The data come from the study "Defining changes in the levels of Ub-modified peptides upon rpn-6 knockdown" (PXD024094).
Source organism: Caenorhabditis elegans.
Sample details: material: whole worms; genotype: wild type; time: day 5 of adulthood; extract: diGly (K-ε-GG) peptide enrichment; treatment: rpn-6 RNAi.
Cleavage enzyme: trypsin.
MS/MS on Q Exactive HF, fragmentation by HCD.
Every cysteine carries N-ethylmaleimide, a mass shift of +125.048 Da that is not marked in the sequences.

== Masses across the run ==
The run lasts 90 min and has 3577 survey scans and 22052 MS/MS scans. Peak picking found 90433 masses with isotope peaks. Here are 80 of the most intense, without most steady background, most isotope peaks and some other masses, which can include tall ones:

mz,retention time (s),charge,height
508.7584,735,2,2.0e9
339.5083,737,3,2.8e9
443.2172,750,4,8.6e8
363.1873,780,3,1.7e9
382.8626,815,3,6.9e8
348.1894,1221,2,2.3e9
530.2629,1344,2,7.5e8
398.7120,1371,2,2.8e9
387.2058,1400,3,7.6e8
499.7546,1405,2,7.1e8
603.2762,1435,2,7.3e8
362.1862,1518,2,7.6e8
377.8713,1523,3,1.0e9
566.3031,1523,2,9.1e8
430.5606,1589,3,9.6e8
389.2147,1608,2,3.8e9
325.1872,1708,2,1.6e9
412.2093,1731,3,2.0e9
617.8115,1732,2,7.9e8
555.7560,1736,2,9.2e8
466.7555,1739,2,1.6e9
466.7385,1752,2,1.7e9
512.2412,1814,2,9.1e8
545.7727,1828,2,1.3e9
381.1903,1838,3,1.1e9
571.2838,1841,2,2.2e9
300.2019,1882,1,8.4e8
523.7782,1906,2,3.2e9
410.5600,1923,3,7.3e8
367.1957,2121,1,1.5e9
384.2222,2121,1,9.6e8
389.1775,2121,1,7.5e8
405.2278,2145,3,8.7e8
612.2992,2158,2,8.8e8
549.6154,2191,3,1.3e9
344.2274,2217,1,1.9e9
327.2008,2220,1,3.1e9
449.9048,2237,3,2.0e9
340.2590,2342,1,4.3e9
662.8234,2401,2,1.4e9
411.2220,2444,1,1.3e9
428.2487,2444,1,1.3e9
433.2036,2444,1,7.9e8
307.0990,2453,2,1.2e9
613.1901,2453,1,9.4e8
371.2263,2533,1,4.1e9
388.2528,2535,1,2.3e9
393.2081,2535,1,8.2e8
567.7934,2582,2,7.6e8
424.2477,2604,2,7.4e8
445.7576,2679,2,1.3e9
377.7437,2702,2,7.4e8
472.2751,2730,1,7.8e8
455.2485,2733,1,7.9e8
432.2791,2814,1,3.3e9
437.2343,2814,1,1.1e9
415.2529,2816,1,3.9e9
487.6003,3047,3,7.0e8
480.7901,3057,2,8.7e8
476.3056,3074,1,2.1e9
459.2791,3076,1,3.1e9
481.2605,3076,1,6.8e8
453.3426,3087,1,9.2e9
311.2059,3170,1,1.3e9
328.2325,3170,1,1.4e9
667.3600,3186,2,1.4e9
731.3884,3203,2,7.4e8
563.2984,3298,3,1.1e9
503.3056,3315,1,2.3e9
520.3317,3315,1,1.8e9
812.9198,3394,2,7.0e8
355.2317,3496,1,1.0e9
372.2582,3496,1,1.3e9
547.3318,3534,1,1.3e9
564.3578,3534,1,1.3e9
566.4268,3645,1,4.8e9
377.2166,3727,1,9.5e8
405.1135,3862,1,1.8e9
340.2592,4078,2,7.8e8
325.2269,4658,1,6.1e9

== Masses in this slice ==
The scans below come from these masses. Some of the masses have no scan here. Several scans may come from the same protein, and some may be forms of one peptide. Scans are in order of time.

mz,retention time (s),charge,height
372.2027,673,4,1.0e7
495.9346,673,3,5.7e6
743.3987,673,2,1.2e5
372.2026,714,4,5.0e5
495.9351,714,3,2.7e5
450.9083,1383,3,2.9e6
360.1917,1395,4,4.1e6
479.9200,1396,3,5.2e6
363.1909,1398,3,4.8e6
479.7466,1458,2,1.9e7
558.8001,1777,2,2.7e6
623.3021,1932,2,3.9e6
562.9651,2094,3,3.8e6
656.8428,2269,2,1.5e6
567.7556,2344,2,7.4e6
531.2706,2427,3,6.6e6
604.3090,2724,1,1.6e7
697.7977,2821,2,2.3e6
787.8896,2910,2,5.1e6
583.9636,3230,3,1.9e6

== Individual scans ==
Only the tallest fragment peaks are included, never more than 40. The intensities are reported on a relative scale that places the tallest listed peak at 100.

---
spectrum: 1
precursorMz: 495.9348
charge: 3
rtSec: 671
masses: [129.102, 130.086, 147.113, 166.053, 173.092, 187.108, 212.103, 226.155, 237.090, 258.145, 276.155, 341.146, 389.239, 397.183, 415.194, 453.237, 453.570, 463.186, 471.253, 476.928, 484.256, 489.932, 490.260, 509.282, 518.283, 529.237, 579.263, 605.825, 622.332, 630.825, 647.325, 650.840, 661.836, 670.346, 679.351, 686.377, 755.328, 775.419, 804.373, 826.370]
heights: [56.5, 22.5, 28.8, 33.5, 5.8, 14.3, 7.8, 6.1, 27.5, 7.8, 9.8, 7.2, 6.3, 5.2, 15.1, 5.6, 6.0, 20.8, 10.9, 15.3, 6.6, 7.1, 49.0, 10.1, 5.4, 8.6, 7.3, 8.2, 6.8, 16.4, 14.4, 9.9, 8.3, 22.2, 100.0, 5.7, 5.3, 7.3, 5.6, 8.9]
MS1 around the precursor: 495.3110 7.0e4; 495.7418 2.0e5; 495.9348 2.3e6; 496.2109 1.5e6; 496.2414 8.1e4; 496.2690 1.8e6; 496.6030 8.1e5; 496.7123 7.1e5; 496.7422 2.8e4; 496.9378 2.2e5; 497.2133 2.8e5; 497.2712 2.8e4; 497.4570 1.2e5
Best hit: KPNEK(+114.04)KEELEK - good, 90%; alternatively KPNEKK(+114.04)EELEK - speculative, 10%
Too few site-determining ions to place the modification firmly.
Protein: Uncharacterized protein F13E6.1 (F13E6.1, P55326)
Annotated peaks for the leading candidate:
129.102 y1-H2O
130.086 y1-NH3
147.113 y1
212.103 internal-PN
226.155 b2
258.145 y2-H2O
276.155 y2
341.146 internal-PNE
389.239 y3
453.237 y10^3+
453.570 y10^3+ 13C
489.932 precursor-H2O^3+
490.260 precursor-NH3^3+
509.282 y7^2+
518.283 y4
605.825 b9^2+
630.825 y9^2+
647.325 y5
661.836 b10-NH3^2+
670.346 b10^2+
679.351 y10^2+
775.419 y6

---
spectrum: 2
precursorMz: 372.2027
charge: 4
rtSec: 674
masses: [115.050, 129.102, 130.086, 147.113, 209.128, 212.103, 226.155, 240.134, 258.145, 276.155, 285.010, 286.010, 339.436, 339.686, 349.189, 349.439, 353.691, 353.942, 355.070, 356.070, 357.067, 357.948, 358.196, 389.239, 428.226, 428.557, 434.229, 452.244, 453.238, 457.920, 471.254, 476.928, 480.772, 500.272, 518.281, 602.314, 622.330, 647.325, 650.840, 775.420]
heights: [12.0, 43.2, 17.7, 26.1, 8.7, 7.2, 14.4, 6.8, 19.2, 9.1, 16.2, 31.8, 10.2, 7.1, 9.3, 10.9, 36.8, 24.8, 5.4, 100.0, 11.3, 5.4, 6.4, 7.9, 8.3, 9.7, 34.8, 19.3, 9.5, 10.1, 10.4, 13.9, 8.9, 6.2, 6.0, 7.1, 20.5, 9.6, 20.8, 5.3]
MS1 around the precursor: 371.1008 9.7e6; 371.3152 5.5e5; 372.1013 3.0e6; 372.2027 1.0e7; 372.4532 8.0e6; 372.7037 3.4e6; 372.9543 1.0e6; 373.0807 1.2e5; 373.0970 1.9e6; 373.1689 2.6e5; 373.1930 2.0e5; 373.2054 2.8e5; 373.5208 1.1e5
Same neutral mass as scan 1, at another charge and at about the same time. A modification may sit on another residue here, which would move the fragments between the two sites. Shared peaks include that scan's y1, y2, y3, y4, y5 and y6.
Best hit: K(+114.04)PNEKKEELEK - tentative, 55%; alternatively KPNEK(+114.04)KEELEK - speculative, 35%; alternatively KPNEKK(+114.04)EELEK - speculative, 5%
Too few site-determining ions to place the modification firmly.
Protein: Uncharacterized protein F13E6.1 (F13E6.1, P55326)
Annotated peaks for the leading candidate:
129.102 y1-H2O
130.086 y1-NH3
147.113 y1
258.145 y2-H2O
276.155 y2
389.239 y3
500.272 y4-H2O
518.281 y4
622.330 y10^2+
647.325 y5
775.420 y6

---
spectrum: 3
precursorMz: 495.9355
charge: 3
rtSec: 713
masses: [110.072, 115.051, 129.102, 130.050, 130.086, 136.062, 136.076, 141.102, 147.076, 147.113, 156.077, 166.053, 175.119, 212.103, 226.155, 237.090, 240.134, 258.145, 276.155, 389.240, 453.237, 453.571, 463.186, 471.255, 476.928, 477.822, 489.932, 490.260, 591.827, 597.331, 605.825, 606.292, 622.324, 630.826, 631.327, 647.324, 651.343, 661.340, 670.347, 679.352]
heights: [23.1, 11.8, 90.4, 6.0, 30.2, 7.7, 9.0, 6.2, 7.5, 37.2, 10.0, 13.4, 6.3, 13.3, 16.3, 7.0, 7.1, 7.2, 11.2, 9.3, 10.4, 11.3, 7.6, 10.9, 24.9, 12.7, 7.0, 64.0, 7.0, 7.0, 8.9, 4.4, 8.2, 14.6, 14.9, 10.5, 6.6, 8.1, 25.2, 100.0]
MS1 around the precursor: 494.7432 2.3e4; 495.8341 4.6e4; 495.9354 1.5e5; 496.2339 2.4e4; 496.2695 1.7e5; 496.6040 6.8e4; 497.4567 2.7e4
Same precursor as scan 1. A modification may sit on another residue here, which would move the fragments between the two sites. Shared peaks include scan 1's b10^2+, y1, y2, y3, y5, y9^2+, y10^2+ and y10^3+.
Best hit: KPNEKK(+114.04)EELEK - good, 85%; alternatively KPNEK(+114.04)KEELEK - speculative, 15%
Too few site-determining ions to place the modification firmly.
Protein: Uncharacterized protein F13E6.1 (F13E6.1, P55326)
Annotated peaks for the leading candidate:
129.102 y1-H2O
130.086 y1-NH3
147.113 y1
212.103 internal-PN
226.155 b2
258.145 y2-H2O
276.155 y2
389.240 y3
453.237 y10^3+
453.571 y10^3+ 13C
489.932 precursor-H2O^3+
490.260 precursor-NH3^3+
597.331 b5
605.825 b9^2+
630.826 y9^2+
631.327 y9^2+ 13C
647.324 y5
661.340 b10-H2O^2+
670.347 b10^2+
679.352 y10^2+

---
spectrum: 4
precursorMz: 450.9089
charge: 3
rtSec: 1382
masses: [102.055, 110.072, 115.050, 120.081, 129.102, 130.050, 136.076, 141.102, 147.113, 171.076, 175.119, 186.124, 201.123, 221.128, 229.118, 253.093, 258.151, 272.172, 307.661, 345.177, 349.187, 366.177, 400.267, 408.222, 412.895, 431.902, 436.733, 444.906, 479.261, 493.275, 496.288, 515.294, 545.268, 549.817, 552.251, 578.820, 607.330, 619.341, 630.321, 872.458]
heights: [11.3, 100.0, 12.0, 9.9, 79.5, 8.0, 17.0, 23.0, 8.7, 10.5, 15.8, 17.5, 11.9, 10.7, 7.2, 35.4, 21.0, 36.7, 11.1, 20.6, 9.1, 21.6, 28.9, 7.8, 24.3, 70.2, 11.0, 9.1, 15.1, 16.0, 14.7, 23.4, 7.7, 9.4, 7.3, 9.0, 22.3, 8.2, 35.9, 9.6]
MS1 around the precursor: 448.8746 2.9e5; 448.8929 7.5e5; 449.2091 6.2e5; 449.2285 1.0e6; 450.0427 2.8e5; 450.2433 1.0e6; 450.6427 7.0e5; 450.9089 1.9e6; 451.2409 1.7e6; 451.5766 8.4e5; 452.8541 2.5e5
Best hit: HDILK(+114.04)DDKPR - firm, 99%
Protein: Protein pat-12 (pat-12, Q95QA6)
Annotated peaks:
110.072 immonium H
175.119 y1
201.123 internal-DI-CO
229.118 internal-DI
253.093 b2
258.151 y4^2+
272.172 y2
366.177 b3
400.267 y3
436.733 y6^2+
444.906 precursor-H2O^3+
479.261 b4
493.275 y7^2+
515.294 y4
549.817 y8^2+
607.330 y9^2+
630.321 y5
872.458 y6

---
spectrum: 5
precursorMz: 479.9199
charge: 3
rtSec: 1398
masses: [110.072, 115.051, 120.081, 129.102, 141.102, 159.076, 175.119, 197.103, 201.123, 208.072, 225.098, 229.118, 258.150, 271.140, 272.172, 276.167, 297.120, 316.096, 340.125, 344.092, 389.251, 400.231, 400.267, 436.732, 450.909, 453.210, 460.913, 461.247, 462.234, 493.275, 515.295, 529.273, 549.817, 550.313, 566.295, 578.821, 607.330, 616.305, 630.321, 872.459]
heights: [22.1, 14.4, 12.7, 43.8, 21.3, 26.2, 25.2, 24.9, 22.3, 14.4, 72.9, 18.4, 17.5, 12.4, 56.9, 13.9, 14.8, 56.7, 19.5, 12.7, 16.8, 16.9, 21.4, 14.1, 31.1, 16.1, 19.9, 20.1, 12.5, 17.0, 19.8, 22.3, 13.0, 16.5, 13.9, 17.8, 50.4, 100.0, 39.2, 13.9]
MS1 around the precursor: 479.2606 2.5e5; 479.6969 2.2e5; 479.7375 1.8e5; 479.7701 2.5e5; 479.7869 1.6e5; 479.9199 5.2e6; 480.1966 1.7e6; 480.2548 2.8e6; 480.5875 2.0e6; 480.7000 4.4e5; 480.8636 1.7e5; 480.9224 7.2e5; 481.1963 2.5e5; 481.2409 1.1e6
Relative to scan 4, the neutral mass is about 87.03 Da heavier. The peaks in common include that scan's y4, y4^2+, y5, y6, y6^2+, y7^2+, y8^2+ and y9^2+. Shifted by that mass: scan 4's b2 to 340.125 (b3 here), b3 to 453.210 (b4 here), b4 to 566.295 (b5 here).
Best hit: SHDILK(+114.04)DDKPR - firm, 99%
Protein: Protein pat-12 (pat-12, Q95QA6)
Annotated peaks:
110.072 immonium H
175.119 y1
197.103 a2
201.123 internal-DI-CO
225.098 b2
229.118 internal-DI
258.150 y4^2+
272.172 y2
340.125 b3
400.267 y3
436.732 y6^2+
450.909 y10^3+
453.210 b4
462.234 b7^2+
493.275 y7^2+
515.295 y4
549.817 y8^2+
566.295 b5
607.330 y9^2+
630.321 y5
872.459 y6

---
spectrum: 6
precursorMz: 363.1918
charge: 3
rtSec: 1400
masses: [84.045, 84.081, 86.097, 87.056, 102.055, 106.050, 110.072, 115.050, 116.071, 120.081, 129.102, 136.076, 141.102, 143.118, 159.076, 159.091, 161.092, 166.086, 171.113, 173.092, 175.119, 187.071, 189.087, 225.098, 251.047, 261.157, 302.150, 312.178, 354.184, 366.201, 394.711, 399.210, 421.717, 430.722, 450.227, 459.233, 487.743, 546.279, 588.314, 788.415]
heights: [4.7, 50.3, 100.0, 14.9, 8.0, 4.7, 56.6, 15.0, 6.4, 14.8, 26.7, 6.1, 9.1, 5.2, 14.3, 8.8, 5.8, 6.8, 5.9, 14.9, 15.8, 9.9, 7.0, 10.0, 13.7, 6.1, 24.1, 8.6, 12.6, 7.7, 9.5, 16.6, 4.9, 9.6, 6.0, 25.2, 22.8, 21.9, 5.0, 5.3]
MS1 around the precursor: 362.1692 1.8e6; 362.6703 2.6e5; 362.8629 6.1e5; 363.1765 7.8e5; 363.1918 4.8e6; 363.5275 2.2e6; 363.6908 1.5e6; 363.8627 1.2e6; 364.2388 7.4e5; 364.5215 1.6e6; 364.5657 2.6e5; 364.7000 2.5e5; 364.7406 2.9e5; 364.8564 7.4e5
Best hit: LGEK(+114.04)FSHR - firm, 99%
Protein: LDL receptor repeat-containing protein egg-1 (egg-1, Q09967)
Annotated peaks:
84.045 immonium E-H2O
86.097 immonium L/I
102.055 immonium E
110.072 immonium H
120.081 immonium F
143.118 a2
159.076 internal-GE-CO
171.113 b2
175.119 y1
187.071 internal-GE
225.098 internal-SH
312.178 y2
394.711 y5^2+
399.210 y3
450.227 y6-H2O^2+
459.233 y6^2+
487.743 y7^2+
546.279 y4
788.415 y5

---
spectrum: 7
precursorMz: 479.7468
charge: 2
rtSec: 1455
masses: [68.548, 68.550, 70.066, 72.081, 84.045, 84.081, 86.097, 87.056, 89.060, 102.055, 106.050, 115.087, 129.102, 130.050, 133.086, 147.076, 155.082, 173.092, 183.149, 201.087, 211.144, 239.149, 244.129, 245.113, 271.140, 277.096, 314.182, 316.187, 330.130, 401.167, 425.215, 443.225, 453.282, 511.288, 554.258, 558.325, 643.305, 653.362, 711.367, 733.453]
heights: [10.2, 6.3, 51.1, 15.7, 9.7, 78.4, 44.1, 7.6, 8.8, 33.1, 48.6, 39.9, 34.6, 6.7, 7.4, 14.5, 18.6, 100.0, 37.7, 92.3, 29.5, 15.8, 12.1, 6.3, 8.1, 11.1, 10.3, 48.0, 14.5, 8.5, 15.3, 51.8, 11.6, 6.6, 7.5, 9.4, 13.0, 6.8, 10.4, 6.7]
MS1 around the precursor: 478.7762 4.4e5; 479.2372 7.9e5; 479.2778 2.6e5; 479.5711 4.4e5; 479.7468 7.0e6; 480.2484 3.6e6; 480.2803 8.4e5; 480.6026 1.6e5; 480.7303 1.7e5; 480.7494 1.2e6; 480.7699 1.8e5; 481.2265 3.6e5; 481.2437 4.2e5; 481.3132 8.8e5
Best hit: AEEAK(+114.04)PIS - firm, 99%
Protein: Uncharacterized protein F13E6.1 (F13E6.1, P55326)
Annotated peaks:
70.066 immonium P
84.045 immonium E-H2O
86.097 immonium L/I
102.055 immonium E
106.050 y1
173.092 a2
183.149 internal-PI-CO
201.087 b2
211.144 internal-PI
314.182 internal-AK(+114.04)
316.187 y3
330.130 b3
401.167 b4
425.215 internal-EAK(+114.04)-H2O
443.225 internal-EAK(+114.04)
453.282 internal-K(+114.04)PI
558.325 y4
643.305 b5

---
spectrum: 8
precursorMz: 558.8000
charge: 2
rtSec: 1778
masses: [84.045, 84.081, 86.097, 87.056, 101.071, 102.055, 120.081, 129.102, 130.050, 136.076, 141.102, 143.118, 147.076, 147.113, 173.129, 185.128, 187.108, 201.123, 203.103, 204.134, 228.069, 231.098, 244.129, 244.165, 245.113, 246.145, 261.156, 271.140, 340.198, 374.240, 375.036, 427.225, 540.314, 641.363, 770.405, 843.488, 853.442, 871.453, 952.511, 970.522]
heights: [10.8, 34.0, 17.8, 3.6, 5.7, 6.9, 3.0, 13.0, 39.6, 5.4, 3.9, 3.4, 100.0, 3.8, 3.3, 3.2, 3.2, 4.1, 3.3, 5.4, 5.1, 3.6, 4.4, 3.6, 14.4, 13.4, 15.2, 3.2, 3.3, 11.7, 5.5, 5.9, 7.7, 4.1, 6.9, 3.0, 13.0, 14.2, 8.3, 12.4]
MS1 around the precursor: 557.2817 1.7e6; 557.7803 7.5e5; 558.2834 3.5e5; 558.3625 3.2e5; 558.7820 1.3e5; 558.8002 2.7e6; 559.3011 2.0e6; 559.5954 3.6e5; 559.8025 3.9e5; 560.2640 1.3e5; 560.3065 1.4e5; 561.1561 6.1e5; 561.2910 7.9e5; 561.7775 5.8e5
Best hit: K(+114.04)PTVTETVQ - firm, 99%
Protein: Protein pat-12 (pat-12, Q95QA6)
Annotated peaks:
84.045 immonium E-H2O
101.071 immonium Q
102.055 immonium E
130.050 y1-NH3
147.076 y1
173.129 internal-TV-CO
201.123 internal-TV
203.103 internal-TE-CO
231.098 internal-TE
246.145 y2
340.198 b2
427.225 b7-H2O^2+
540.314 b4
641.363 b5
770.405 b6
853.442 b7-H2O
871.453 b7
952.511 b8-H2O
970.522 b8

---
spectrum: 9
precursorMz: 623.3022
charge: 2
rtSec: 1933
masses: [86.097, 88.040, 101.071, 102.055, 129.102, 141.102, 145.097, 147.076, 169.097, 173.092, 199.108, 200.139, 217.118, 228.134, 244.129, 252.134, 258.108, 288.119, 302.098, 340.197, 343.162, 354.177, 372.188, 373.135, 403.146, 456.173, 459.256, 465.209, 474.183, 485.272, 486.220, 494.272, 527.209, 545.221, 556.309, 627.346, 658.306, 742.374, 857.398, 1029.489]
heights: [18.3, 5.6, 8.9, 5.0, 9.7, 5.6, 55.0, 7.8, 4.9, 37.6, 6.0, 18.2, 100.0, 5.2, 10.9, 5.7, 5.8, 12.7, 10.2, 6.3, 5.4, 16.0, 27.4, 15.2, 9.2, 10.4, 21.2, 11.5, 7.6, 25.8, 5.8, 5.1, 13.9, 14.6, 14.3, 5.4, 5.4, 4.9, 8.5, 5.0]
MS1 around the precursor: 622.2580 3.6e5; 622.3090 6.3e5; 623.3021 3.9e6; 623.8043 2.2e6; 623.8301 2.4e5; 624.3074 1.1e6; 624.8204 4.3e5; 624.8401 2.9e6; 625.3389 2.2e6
Best hit: TADDAAIEK(+114.04)PT - firm, 99%
Protein: Small integral membrane protein 14 (smim-14, Q09269)
Annotated peaks:
86.097 immonium L/I
88.040 immonium D
102.055 y1-H2O
145.097 a2
173.092 b2
199.108 y2-H2O
217.118 y2
258.108 internal-DAA
288.119 b3
302.098 internal-ADD
340.197 internal-K(+114.04)P
354.177 internal-EK(+114.04)-H2O
372.188 internal-EK(+114.04)
373.135 internal-ADDA
403.146 b4
456.173 b5-H2O
459.256 y3
474.183 b5
485.272 internal-IEK(+114.04)
527.209 b6-H2O
545.221 b6
556.309 internal-AIEK(+114.04)
658.306 b7
1029.489 b9

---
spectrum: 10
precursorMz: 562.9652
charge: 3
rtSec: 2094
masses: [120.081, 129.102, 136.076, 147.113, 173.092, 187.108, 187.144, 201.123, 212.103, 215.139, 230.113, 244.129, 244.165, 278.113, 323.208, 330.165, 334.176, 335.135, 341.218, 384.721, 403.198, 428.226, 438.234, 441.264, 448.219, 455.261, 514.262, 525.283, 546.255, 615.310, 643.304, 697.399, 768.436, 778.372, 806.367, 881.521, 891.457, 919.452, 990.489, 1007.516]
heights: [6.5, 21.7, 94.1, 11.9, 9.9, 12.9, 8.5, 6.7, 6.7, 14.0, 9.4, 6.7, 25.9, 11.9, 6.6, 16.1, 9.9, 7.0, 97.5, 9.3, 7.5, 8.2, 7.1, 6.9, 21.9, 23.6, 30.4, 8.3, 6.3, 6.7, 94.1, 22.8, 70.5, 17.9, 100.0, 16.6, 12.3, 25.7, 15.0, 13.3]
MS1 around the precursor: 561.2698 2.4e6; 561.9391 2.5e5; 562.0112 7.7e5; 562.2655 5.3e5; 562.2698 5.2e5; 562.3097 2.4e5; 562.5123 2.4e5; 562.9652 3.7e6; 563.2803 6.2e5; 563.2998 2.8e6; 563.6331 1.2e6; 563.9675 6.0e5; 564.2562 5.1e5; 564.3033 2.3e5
Best hit: RLEDEYIAK(+114.04)NPPK - firm, 99%
Protein: U6 snRNA-associated Sm-like protein LSm1 (lsm-1, Q20229)
Annotated peaks:
129.102 y1-H2O
136.076 immonium Y
147.113 y1
212.103 internal-NP
244.165 y2
323.208 y3-H2O
341.218 y3
384.721 y6^2+
428.226 internal-AK(+114.04)N
438.234 y4-NH3
441.264 y7^2+
455.261 y4
514.262 b4
615.310 a5
643.304 b5
697.399 y5
768.436 y6
778.372 a6
806.367 b6
881.521 y7
891.457 a7
919.452 b7
990.489 b8

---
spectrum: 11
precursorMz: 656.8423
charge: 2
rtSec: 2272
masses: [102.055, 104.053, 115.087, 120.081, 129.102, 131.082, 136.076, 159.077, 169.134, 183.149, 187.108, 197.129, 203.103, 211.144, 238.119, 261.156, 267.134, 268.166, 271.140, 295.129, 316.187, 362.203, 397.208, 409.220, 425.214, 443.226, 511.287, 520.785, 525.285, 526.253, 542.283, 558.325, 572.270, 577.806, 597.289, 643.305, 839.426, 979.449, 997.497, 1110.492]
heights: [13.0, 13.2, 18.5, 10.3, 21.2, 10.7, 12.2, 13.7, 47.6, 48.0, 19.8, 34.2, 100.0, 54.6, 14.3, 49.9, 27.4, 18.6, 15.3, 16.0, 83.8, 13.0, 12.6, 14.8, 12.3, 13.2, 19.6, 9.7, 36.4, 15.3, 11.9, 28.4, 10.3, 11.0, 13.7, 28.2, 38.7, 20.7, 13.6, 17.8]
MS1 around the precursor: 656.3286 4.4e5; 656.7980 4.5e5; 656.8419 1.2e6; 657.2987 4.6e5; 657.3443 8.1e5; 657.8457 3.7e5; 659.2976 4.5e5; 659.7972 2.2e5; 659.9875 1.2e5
Relative to scan 7, the neutral mass is about 354.19 Da heavier. The peaks in common include that scan's y3 and y4. Shifted by that mass: that scan's b5 to 997.497 (b9 here).
Best hit: GTPVAEEAK(+114.04)PIS - tentative, 60%
Protein: Uncharacterized protein F13E6.1 (F13E6.1, P55326), if the peptide is right
Annotated peaks:
102.055 immonium E
131.082 a2
159.077 b2
238.119 b3-H2O
316.187 y3
558.325 y4
577.806 y10^2+
997.497 b9

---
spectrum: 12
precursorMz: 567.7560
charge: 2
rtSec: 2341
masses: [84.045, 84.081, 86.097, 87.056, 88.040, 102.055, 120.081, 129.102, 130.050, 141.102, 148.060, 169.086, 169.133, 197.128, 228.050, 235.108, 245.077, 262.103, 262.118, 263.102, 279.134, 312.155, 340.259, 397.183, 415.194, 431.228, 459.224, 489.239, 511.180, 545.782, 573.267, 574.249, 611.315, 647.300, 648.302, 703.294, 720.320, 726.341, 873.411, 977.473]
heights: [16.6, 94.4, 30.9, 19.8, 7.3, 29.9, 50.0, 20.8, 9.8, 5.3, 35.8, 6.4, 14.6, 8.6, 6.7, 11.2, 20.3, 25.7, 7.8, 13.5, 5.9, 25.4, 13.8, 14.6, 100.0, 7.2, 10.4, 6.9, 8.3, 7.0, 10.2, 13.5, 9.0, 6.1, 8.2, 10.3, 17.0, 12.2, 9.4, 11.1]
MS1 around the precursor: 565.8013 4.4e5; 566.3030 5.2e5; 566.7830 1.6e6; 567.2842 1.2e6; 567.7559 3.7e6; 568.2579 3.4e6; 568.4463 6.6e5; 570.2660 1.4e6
Best hit: DGK(+114.04)PVDFNE - firm, 99%
Protein: Protein pat-12 (pat-12, Q95QA6)
Annotated peaks:
84.045 immonium E-H2O
87.056 immonium N
88.040 a1
102.055 immonium E
120.081 immonium F
130.050 y1-H2O
148.060 y1
169.133 internal-PV-CO
197.128 internal-PV
235.108 internal-DF-CO
245.077 y2-NH3
262.103 y2
262.118 internal-FN
263.102 internal-DF
312.155 internal-PVD
397.183 b3-H2O
415.194 b3
459.224 internal-PVDF
573.267 internal-PVDFN
611.315 b5
703.294 y6-NH3
720.320 y6
726.341 b6
873.411 b7

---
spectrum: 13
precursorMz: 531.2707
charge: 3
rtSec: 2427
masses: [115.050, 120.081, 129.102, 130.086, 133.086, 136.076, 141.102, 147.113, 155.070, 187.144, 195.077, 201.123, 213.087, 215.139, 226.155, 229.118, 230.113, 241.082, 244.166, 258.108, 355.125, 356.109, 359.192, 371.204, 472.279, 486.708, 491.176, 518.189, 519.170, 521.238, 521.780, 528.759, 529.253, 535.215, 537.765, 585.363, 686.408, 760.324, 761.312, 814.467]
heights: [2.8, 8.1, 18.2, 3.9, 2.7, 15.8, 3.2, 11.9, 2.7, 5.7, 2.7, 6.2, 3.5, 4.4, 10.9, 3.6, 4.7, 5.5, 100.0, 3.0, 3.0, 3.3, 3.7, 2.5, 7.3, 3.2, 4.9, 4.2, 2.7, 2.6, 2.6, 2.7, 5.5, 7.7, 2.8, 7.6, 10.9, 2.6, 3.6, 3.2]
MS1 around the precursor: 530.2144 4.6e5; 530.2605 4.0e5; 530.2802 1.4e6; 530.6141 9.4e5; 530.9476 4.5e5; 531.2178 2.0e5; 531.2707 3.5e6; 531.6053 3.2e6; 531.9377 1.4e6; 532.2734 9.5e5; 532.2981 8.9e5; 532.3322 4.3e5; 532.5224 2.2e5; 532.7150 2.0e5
Best hit: QEDYK(+114.04)QTIIDPK - firm, 99%
Protein: Protein pat-12 (pat-12, Q95QA6)
Annotated peaks:
129.102 y1-H2O
130.086 y1-NH3
136.076 immonium Y
147.113 y1
187.144 internal-TI-CO
201.123 internal-ID-CO
213.087 internal-DP
215.139 internal-TI
226.155 y2-H2O
229.118 internal-ID
230.113 a2
241.082 b2-NH3
244.166 y2
258.108 b2
355.125 b3-H2O
356.109 b3-NH3
359.192 y3
371.204 internal-K(+114.04)Q
472.279 y4
518.189 b4-H2O
519.170 b4-NH3
521.238 internal-DYK(+114.04)
585.363 y5
686.408 y6
760.324 b5-H2O
761.312 b5-NH3
814.467 y7

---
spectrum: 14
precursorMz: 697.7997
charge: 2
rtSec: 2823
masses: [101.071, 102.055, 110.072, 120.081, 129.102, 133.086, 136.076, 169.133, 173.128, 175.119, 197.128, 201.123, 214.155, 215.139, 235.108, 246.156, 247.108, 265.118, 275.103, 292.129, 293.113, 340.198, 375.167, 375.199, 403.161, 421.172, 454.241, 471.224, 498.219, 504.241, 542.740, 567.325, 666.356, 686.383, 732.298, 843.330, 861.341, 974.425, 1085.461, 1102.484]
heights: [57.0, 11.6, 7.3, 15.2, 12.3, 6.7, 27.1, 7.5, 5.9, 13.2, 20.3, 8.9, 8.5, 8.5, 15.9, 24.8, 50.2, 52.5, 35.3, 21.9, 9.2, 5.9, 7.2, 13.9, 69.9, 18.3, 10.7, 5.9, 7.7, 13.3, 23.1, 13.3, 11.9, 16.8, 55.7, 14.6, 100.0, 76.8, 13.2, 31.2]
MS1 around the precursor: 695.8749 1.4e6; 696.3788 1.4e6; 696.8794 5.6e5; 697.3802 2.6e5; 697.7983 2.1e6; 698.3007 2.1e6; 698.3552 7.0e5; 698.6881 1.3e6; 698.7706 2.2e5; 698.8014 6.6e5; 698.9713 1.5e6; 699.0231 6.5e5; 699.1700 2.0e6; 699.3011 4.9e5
Best hit: EYQIECEEAR - firm, 99%
Protein: Myosin-11 (nmy-1, Q20641)
Annotated peaks:
101.071 immonium Q
102.055 a1
136.076 immonium Y
175.119 y1
246.156 y2
265.118 a2
275.103 b2-H2O
292.129 internal-YQ
293.113 b2
375.199 y3
403.161 b3-H2O
421.172 b3
504.241 y4
542.740 y8-H2O^2+
732.298 y5
843.330 y6-H2O
861.341 y6
974.425 y7
1085.461 y8-NH3
1102.484 y8

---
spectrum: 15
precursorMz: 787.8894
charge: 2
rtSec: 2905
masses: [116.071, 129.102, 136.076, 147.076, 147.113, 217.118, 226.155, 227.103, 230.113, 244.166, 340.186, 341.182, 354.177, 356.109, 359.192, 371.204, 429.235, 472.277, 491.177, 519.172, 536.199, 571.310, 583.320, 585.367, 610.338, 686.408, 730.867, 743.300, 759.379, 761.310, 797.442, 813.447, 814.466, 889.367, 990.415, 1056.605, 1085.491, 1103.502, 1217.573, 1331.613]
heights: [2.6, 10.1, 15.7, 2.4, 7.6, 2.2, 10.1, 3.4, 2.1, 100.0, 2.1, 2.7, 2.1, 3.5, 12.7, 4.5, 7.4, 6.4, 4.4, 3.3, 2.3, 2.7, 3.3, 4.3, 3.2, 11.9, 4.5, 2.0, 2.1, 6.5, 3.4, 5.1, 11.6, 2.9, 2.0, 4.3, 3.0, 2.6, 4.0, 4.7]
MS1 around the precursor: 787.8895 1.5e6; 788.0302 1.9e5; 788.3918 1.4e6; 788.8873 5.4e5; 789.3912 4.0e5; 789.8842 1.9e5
Relative to scan 13, the neutral mass is about 17.03 Da lighter. The peaks in common include that scan's y1, y2, y3, y4, y5, y6 and y7.
Best hit: (-17.03)-QEDYK(+114.04)QTIIDPK - firm, 99%
Protein: Protein pat-12 (pat-12, Q95QA6)
Annotated peaks:
129.102 y1-H2O
136.076 immonium Y
147.113 y1
226.155 y2-H2O
230.113 internal-QT
244.166 y2
341.182 y3-H2O
356.109 b3
359.192 y3
371.204 internal-K(+114.04)Q
472.277 y4
491.177 a4
519.172 b4
585.367 y5
610.338 y9^2+
686.408 y6
743.300 b5-H2O
761.310 b5
797.442 y7-NH3
814.466 y7
889.367 b6
990.415 b7
1056.605 y8
1085.491 b8-H2O
1103.502 b8
1331.613 b10

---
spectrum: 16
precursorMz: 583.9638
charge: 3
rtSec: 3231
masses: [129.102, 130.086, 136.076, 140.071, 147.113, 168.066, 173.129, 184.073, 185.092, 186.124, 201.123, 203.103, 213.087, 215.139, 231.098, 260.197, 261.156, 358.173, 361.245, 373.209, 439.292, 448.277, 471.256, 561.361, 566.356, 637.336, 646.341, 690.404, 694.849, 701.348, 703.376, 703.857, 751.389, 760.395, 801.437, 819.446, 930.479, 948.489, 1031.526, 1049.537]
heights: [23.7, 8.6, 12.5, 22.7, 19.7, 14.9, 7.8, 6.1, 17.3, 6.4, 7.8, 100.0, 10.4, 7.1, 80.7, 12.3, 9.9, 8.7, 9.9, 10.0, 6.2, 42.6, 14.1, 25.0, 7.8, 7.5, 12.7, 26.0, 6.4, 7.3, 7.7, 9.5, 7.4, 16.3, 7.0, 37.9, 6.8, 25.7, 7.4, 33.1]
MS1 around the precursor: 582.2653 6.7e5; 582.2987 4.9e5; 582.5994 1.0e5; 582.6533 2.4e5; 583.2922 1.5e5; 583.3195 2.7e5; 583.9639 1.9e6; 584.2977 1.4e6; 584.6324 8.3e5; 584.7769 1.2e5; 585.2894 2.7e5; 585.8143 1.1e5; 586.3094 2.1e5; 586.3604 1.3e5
Best hit: TELDK(+114.04)TEEEISTLK - firm, 99%
Protein: Uncharacterized protein F13E6.1 (F13E6.1, P55326)
Annotated peaks:
129.102 y1-H2O
130.086 y1-NH3
147.113 y1
173.129 internal-IS-CO
201.123 internal-IS
203.103 a2
213.087 b2-H2O
215.139 internal-TL
231.098 b2
260.197 y2
358.173 internal-DK(+114.04)
361.245 y3
448.277 y4
471.256 internal-LDK(+114.04)
561.361 y5
637.336 y10-H2O^2+
646.341 y10^2+
690.404 y6
694.849 y11-H2O^2+
701.348 b5
703.857 y11^2+
751.389 y12-H2O^2+
760.395 y12^2+
801.437 y7-H2O
819.446 y7
930.479 y8-H2O
948.489 y8
1031.526 y9-H2O
1049.537 y9

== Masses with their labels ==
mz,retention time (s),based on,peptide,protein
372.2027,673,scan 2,K(+114.04)PNEKKEELEK (site uncertain),F13E6.1
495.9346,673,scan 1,KPNEK(+114.04)KEELEK (site uncertain),F13E6.1
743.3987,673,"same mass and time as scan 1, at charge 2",KPNEK(+114.04)KEELEK (site uncertain),F13E6.1
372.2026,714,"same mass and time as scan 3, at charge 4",KPNEKK(+114.04)EELEK (site uncertain),F13E6.1
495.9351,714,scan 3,KPNEKK(+114.04)EELEK (site uncertain),F13E6.1
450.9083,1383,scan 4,HDILK(+114.04)DDKPR,pat-12
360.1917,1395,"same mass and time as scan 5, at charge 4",SHDILK(+114.04)DDKPR,pat-12
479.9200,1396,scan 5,SHDILK(+114.04)DDKPR,pat-12
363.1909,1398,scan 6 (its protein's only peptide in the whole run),LGEK(+114.04)FSHR,egg-1 (rests on one peptide)
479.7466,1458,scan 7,AEEAK(+114.04)PIS,F13E6.1
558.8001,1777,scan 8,K(+114.04)PTVTETVQ,pat-12
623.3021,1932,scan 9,TADDAAIEK(+114.04)PT,smim-14
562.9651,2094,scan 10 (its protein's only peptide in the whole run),RLEDEYIAK(+114.04)NPPK,lsm-1 (rests on one peptide)
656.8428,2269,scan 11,GTPVAEEAK(+114.04)PIS (uncertain),"F13E6.1, if the peptide is right"
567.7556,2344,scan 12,DGK(+114.04)PVDFNE,pat-12
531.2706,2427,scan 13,QEDYK(+114.04)QTIIDPK,pat-12
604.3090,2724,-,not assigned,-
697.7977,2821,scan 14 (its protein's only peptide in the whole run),EYQIECEEAR,nmy-1 (rests on one peptide)
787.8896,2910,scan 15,(-17.03)-QEDYK(+114.04)QTIIDPK,pat-12
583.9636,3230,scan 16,TELDK(+114.04)TEEEISTLK,F13E6.1

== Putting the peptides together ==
- Scans 1, 2, 3, 7 and 16: 3 peptides of Uncharacterized protein F13E6.1 (F13E6.1, P55326). These scans cover residues 7-17, 66-79 and 188-195 of its 195 residues. Scan 11 may belong here too.
- Scans 4, 5, 8, 12, 13 and 15: 5 peptides of Protein pat-12 (pat-12, Q95QA6). These scans cover residues 84-95, 318-328, 358-366 and 635-643 of its 663 residues.